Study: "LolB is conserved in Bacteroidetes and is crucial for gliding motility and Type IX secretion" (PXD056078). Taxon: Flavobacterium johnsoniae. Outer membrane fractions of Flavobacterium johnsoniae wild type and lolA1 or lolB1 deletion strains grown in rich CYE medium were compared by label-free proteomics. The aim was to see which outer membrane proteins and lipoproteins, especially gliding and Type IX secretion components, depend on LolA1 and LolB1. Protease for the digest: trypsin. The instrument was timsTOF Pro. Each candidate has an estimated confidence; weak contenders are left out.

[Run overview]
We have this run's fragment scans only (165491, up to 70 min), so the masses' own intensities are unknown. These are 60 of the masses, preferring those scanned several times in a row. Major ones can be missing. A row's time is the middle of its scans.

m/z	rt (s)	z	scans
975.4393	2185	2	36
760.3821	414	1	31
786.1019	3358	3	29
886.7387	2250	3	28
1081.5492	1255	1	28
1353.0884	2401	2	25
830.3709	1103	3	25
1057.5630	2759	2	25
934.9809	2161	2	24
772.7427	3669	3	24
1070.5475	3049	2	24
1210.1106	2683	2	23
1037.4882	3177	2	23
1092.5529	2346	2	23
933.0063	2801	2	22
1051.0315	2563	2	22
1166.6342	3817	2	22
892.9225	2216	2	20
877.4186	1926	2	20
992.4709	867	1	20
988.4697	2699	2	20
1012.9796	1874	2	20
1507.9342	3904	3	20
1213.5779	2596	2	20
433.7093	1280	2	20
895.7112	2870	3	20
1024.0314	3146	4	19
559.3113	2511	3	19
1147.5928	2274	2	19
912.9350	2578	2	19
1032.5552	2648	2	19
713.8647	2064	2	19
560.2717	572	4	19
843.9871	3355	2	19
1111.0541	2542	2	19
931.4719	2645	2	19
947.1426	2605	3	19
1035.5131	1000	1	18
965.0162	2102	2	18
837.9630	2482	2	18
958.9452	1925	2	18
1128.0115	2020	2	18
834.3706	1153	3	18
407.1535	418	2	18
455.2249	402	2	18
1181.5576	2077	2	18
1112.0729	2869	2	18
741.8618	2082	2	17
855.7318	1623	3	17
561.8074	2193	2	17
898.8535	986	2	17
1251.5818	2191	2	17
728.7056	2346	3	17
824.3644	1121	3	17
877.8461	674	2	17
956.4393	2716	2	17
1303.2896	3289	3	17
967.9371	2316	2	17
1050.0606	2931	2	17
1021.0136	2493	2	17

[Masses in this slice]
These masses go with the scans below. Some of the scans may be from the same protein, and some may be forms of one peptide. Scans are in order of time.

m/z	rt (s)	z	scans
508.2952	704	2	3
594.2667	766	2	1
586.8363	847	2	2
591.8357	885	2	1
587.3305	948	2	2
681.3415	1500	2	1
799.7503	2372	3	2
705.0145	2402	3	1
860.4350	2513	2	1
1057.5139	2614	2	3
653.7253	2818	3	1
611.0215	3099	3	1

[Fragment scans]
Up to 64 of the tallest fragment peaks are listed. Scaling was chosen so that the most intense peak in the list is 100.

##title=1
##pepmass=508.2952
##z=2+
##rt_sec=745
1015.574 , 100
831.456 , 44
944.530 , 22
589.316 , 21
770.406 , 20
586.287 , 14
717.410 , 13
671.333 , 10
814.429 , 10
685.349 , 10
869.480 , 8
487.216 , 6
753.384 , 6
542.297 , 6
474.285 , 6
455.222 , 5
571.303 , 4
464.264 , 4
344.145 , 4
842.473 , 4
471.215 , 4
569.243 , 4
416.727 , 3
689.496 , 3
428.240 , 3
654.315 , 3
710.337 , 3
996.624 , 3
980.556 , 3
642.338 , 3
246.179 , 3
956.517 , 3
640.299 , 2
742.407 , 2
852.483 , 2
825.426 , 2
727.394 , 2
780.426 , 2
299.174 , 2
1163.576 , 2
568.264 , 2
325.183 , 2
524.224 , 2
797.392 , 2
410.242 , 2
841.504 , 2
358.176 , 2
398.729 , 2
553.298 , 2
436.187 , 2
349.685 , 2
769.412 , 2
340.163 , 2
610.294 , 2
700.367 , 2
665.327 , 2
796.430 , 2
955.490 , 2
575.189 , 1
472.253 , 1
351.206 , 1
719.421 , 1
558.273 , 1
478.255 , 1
Plausible peptides:
- ALNKDEVVK 99%
Protein: cAMP-binding domain of CRP or a regulatory subunit of cAMP-dependent protein kinases (SAMN05444388_105278, A0A1M5P8Y2)
Matched peaks: 246.179 = y2; 474.285 = y4; 589.316 = y5; 717.410 = y6; 831.456 = y7; 944.530 = y8; 299.174 = b3; 542.297 = b5; 671.333 = b6; 770.406 = b7; 869.480 = b8; 571.303 = y5-H2O; 814.429 = y7-NH3; 464.264 = y8-NH3 2+; 410.242 = b4-NH3; 654.315 = b6-NH3; 753.384 = b7-NH3; 742.407 = a7; 1015.574 = p; 344.145 = internal DEV; 487.216 = internal NKDE

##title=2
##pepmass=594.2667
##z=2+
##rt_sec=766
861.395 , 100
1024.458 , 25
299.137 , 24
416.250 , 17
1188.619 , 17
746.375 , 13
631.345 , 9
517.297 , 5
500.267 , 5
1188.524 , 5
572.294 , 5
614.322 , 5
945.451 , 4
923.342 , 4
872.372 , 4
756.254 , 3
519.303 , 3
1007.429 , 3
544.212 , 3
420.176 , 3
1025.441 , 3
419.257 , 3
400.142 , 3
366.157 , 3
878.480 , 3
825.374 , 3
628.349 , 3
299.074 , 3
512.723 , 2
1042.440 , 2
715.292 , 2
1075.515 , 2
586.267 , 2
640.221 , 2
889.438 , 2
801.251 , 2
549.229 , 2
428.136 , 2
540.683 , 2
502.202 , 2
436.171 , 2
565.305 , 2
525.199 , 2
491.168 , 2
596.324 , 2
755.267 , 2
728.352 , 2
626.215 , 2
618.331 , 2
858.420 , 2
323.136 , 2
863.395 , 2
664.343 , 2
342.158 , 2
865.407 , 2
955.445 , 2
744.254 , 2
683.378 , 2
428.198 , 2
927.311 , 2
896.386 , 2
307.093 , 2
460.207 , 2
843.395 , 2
Plausible peptides: unassigned

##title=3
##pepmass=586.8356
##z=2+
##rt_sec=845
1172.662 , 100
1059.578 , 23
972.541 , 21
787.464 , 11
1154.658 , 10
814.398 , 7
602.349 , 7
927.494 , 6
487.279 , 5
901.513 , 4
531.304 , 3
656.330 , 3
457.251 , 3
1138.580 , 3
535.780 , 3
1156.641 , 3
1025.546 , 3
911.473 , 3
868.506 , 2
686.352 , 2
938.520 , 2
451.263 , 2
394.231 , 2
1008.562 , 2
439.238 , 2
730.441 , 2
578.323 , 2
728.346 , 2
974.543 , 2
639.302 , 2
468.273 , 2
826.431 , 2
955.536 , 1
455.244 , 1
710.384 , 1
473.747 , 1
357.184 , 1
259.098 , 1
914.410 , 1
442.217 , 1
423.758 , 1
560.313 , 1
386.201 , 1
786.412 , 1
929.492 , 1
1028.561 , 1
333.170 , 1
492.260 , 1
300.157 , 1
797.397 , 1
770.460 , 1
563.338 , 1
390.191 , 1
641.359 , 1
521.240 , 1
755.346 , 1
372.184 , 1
Plausible peptides:
- LSANGKDQIVK 99%
Protein: cAMP-binding domain of CRP or a regulatory subunit of cAMP-dependent protein kinases (SAMN05444388_105278, A0A1M5P8Y2)
Matched peaks: 602.349 = y5; 730.441 = y6; 787.464 = y7; 394.231 = y7 2+; 901.513 = y8; 451.263 = y8 2+; 972.541 = y9; 1059.578 = y10; 386.201 = b4; 686.352 = b7; 814.398 = b8; 927.494 = b9; 955.536 = y9-NH3; 455.244 = b9-H2O 2+; 1008.562 = b10-H2O; 786.412 = a8; 578.323 = p-NH3 2+; 1172.662 = p; 372.184 = internal KDQ

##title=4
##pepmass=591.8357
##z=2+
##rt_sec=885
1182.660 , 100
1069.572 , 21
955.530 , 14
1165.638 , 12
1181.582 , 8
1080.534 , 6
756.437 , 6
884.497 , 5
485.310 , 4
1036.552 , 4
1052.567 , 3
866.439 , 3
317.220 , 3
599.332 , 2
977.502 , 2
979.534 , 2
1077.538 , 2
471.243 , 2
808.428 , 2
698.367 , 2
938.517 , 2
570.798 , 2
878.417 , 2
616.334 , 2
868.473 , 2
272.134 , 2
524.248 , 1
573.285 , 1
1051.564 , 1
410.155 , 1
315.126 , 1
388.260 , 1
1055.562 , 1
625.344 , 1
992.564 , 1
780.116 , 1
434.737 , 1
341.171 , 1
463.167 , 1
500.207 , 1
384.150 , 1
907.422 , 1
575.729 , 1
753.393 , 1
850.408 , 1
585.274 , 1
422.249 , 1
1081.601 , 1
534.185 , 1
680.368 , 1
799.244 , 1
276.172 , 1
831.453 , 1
Plausible peptides:
- INAQDRPAIGK 99%
Protein: Uncharacterized protein (SAMN05444388_11279, A0A1M5TXK9)
Matched peaks: 317.220 = y3; 388.260 = y4; 485.310 = y5; 756.437 = y7; 884.497 = y8; 955.530 = y9; 1069.572 = y10; 698.367 = b6; 866.439 = b8; 979.534 = b9; 1036.552 = b10; 938.517 = y9-NH3; 1051.564 = y10-H2O; 1052.567 = y10-NH3; 524.248 = b5-H2O; 341.171 = b6-NH3 2+; 1182.660 = p

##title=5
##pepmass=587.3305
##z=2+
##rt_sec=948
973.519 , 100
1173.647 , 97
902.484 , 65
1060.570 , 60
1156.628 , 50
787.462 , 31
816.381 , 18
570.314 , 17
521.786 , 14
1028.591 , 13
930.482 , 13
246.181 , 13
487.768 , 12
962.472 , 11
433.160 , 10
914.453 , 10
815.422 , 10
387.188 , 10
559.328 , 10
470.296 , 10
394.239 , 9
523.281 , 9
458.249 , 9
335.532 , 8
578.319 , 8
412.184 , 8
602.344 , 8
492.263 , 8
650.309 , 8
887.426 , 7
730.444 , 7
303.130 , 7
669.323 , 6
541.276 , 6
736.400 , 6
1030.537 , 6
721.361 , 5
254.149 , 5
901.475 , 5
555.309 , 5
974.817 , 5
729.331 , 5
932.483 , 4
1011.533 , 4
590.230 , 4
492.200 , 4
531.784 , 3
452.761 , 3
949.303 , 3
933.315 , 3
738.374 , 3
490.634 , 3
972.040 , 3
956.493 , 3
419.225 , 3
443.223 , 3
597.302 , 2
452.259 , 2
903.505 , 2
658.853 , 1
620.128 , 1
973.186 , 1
Compared with scan 3, the neutral mass is about 0.99 Da heavier. Shared peaks include scan 3's y5, y6, y7 and y7 2+. Shifted by that mass: that scan's b4 to 387.188, y8 to 902.484, y9 to 973.519, y10 to 1060.570.
Plausible peptides:
- LSAN(deam)GKDQIVK 99%
Protein: cAMP-binding domain of CRP or a regulatory subunit of cAMP-dependent protein kinases (SAMN05444388_105278, A0A1M5P8Y2)
Matched peaks: 246.181 = y2; 602.344 = y5; 730.444 = y6; 787.462 = y7; 394.239 = y7 2+; 902.484 = y8; 973.519 = y9; 1060.570 = y10; 387.188 = b4; 470.296 = y4-NH3; 956.493 = y9-NH3; 521.786 = y10-H2O 2+; 254.149 = b3-H2O; 669.323 = b7-H2O; 578.319 = p-H2O 2+; 1173.647 = p

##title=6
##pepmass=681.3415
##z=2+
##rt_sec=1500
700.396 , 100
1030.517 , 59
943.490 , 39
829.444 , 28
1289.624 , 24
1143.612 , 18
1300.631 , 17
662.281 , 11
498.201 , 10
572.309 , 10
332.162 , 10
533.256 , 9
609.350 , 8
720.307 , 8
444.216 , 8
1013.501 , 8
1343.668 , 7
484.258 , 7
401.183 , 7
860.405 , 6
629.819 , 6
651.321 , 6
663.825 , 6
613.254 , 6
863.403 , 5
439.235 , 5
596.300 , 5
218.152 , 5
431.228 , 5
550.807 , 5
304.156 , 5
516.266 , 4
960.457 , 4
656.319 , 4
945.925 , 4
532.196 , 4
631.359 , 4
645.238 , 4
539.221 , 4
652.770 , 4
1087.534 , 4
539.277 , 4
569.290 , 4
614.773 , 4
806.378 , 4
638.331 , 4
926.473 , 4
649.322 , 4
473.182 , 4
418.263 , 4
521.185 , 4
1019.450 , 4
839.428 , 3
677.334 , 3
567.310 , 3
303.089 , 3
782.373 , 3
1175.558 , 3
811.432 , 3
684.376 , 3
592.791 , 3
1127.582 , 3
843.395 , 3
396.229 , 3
Plausible peptides:
- SMISNEPANLSAK 99%
Protein: cAMP-binding domain of CRP or a regulatory subunit of cAMP-dependent protein kinases (SAMN05444388_105278, A0A1M5P8Y2)
Matched peaks: 218.152 = y2; 418.263 = y4; 700.396 = y7; 829.444 = y8; 943.490 = y9; 1030.517 = y10; 1143.612 = y11; 572.309 = y11 2+; 332.162 = b3; 662.281 = b6; 811.432 = y8-H2O; 926.473 = y9-NH3; 1013.501 = y10-NH3; 401.183 = b4-H2O

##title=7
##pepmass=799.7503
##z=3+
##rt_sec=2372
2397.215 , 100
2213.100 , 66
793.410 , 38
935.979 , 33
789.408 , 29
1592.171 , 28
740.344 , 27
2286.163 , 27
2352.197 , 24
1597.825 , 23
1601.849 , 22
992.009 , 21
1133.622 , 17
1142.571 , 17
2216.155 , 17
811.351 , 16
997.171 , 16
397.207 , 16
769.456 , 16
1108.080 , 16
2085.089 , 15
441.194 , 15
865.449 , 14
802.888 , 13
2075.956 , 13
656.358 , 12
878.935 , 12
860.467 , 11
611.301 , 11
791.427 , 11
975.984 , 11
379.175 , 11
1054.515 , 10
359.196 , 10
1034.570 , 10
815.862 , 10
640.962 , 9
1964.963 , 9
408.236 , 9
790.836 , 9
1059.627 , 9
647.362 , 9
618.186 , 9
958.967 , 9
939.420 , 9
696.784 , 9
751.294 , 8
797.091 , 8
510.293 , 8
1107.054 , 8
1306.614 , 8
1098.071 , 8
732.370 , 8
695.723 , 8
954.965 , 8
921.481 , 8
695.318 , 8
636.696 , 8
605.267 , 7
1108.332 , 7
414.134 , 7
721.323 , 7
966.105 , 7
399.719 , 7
Plausible peptides:
- LAETLLQLHDDFGENPDKTLK 90%
Protein: cAMP-binding domain of CRP or a regulatory subunit of cAMP-dependent protein kinases (SAMN05444388_105278, A0A1M5P8Y2)
Matched peaks: 408.236 = y7 2+; 878.935 = y15 2+; 992.009 = y17 2+; 2213.100 = y19; 1107.054 = y19 2+; 1142.571 = y20 2+; 769.456 = b7; 510.293 = b9 2+; 954.965 = b17 2+; 399.719 = y7-NH3 2+; 1098.071 = y19-H2O 2+; 397.207 = b4-H2O; 2397.215 = p

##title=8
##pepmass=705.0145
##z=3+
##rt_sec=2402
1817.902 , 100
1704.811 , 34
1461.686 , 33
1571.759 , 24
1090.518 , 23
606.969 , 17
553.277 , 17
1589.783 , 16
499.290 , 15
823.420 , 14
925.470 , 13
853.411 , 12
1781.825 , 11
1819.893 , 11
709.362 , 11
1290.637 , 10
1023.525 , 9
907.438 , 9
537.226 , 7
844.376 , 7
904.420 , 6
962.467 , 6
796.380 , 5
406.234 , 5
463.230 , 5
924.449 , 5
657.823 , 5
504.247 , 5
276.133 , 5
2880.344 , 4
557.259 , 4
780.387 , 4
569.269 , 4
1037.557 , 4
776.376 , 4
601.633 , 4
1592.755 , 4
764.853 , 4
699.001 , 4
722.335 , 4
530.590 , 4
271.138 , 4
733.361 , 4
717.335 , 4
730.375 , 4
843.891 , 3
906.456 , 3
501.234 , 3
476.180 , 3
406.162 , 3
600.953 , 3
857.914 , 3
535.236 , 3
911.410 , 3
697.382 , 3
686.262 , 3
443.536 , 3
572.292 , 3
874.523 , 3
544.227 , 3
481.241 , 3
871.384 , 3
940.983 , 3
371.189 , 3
Plausible peptides:
- KGEAIFEEGEVTNGVFC(cam)VK 90%
Protein: cAMP-binding domain of CRP or a regulatory subunit of cAMP-dependent protein kinases (SAMN05444388_105278, A0A1M5P8Y2)
Matched peaks: 553.277 = y4; 709.362 = y6; 823.420 = y7; 924.449 = y8; 1023.525 = y9; 499.290 = b5; 481.241 = b9 2+; 1090.518 = b10; 1290.637 = b12; 1461.686 = b14; 906.456 = y8-H2O; 907.438 = y8-NH3; 1781.825 = y16-NH3; 722.335 = b14-H2O 2+; 699.001 = p-H2O 3+; 406.162 = internal FEE

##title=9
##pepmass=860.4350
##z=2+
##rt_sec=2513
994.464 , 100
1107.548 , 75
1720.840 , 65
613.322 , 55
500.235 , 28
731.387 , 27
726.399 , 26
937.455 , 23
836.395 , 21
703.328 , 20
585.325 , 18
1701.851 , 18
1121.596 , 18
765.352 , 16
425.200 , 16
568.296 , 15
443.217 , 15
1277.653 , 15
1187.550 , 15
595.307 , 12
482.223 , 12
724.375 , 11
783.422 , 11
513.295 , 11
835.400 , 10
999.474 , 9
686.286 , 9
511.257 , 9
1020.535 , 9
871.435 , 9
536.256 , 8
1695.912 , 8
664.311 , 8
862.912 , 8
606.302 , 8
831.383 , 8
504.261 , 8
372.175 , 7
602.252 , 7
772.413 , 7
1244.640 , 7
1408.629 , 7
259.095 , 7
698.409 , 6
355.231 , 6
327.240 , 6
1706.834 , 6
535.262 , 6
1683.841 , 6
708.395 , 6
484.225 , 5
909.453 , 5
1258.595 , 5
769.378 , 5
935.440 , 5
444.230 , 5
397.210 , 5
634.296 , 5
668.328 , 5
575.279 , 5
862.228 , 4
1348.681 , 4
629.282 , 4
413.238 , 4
Plausible peptides:
- EELAGIIGTATESC(cam)IR 99%
Protein: cAMP-binding domain of CRP or a regulatory subunit of cAMP-dependent protein kinases (SAMN05444388_105278, A0A1M5P8Y2)
Matched peaks: 535.262 = y4; 664.311 = y5; 765.352 = y6; 836.395 = y7; 937.455 = y8; 994.464 = y9; 1107.548 = y10; 1277.653 = y12; 1348.681 = y13; 731.387 = y14 2+; 259.095 = b2; 372.175 = b3; 443.217 = b4; 500.235 = b5; 613.322 = b6; 726.399 = b7; 783.422 = b8; 425.200 = b4-H2O; 482.223 = b5-H2O; 595.307 = b6-H2O; 708.395 = b7-H2O; 585.325 = a6; 698.409 = a7

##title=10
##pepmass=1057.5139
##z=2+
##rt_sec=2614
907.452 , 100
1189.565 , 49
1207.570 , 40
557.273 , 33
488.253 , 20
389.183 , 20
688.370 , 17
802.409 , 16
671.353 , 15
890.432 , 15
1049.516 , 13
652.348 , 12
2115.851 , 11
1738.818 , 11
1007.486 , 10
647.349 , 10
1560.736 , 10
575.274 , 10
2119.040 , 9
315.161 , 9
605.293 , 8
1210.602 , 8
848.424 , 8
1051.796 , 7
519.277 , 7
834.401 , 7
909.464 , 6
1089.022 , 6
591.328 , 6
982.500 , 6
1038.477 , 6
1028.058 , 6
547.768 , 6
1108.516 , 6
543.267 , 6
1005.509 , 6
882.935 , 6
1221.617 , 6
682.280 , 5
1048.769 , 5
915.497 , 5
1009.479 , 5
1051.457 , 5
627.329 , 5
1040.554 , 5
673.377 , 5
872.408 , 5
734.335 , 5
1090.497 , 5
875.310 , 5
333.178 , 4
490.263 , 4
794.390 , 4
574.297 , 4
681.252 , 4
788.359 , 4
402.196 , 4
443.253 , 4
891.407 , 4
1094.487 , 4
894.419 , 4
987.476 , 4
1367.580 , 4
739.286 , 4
Plausible peptides:
- KGEAIFEEGEVTNGVFC(cam)VK as its M+1 isotope 50%
Protein: cAMP-binding domain of CRP or a regulatory subunit of cAMP-dependent protein kinases (SAMN05444388_105278, A0A1M5P8Y2), if the peptide is right
Matched peaks: 652.348 = y5; 605.293 = y11 2+; 734.335 = y13 2+; 315.161 = b3; 1090.497 = b10; 1189.565 = b11; 1560.736 = b15; 389.183 = y3-NH3; 1005.509 = y9-H2O; 891.407 = y16-NH3 2+

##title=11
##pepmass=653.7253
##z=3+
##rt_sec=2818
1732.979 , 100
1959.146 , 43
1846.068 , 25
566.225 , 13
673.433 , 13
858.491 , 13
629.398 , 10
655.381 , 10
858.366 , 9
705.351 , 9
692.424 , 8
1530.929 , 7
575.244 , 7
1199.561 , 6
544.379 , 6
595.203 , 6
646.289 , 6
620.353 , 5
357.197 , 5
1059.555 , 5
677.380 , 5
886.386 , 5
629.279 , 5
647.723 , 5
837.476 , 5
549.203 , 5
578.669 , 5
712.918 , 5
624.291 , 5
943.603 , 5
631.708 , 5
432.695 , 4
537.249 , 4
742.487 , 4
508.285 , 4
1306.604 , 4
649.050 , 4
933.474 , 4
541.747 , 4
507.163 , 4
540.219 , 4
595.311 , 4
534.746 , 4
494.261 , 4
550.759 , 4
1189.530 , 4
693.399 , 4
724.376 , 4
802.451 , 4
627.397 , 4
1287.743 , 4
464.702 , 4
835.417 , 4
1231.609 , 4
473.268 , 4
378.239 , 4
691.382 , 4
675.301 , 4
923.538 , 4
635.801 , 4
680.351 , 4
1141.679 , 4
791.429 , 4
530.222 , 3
Plausible peptides:
- LLSDFNKLELIELVGKK 90%
Protein: cAMP-binding domain of CRP or a regulatory subunit of cAMP-dependent protein kinases (SAMN05444388_105278, A0A1M5P8Y2)
Matched peaks: 544.379 = y5; 673.433 = y6; 692.424 = y12 2+; 1530.929 = y13; 1732.979 = y15; 1846.068 = y16; 923.538 = y16 2+; 858.491 = y15-NH3 2+; 647.723 = p-H2O 3+; 1959.146 = p

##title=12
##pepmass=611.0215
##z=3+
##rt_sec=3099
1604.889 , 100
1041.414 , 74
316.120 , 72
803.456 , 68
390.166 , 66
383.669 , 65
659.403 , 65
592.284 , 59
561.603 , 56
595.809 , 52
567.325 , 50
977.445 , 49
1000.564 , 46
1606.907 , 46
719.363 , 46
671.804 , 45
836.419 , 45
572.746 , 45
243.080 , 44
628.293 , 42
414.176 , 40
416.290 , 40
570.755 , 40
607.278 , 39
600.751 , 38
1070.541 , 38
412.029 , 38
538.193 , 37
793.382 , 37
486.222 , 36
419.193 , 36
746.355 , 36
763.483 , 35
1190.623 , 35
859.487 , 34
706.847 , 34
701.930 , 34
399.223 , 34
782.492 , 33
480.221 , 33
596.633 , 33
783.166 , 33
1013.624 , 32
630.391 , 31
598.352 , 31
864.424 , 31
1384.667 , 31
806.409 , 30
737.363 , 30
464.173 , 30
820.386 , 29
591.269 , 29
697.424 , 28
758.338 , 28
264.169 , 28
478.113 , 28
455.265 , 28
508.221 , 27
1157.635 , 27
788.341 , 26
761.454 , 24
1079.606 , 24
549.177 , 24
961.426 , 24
Plausible peptides:
- LLSDFNKLELIELVGK 90%
Protein: cAMP-binding domain of CRP or a regulatory subunit of cAMP-dependent protein kinases (SAMN05444388_105278, A0A1M5P8Y2)
Matched peaks: 416.290 = y4; 1013.624 = y9; 701.930 = y12 2+; 1604.889 = y14; 859.487 = y15 2+

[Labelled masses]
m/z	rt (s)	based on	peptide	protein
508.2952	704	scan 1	ALNKDEVVK	cAMP-binding domain of CRP or a regulatory subunit of cAMP-dependent protein kinases (A0A1M5P8Y2)
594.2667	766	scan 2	unknown	-
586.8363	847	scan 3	LSANGKDQIVK	cAMP-binding domain of CRP or a regulatory subunit of cAMP-dependent protein kinases (A0A1M5P8Y2)
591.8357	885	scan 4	INAQDRPAIGK	Uncharacterized protein (A0A1M5TXK9)
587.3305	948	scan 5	LSAN(deam)GKDQIVK	cAMP-binding domain of CRP or a regulatory subunit of cAMP-dependent protein kinases (A0A1M5P8Y2)
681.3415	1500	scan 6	SMISNEPANLSAK	cAMP-binding domain of CRP or a regulatory subunit of cAMP-dependent protein kinases (A0A1M5P8Y2)
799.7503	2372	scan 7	LAETLLQLHDDFGENPDKTLK	cAMP-binding domain of CRP or a regulatory subunit of cAMP-dependent protein kinases (A0A1M5P8Y2)
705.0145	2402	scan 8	KGEAIFEEGEVTNGVFC(cam)VK	cAMP-binding domain of CRP or a regulatory subunit of cAMP-dependent protein kinases (A0A1M5P8Y2)
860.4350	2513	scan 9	EELAGIIGTATESC(cam)IR	cAMP-binding domain of CRP or a regulatory subunit of cAMP-dependent protein kinases (A0A1M5P8Y2)
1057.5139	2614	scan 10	KGEAIFEEGEVTNGVFC(cam)VK as its M+1 isotope (only a guess)	cAMP-binding domain of CRP or a regulatory subunit of cAMP-dependent protein kinases (A0A1M5P8Y2), if the peptide is right
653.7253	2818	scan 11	LLSDFNKLELIELVGKK	cAMP-binding domain of CRP or a regulatory subunit of cAMP-dependent protein kinases (A0A1M5P8Y2)
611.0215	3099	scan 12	LLSDFNKLELIELVGK	cAMP-binding domain of CRP or a regulatory subunit of cAMP-dependent protein kinases (A0A1M5P8Y2)

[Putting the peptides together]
- Scans 1, 3, 5, 6, 7, 8, 9, 11 and 12: 8 peptides of cAMP-binding domain of CRP or a regulatory subunit of cAMP-dependent protein kinases (SAMN05444388_105278, A0A1M5P8Y2). These scans cover residues 17-25, 37-55, 64-74, 86-98, 154-174 and 180-212 of its 226 residues. Scan 10 may belong here too.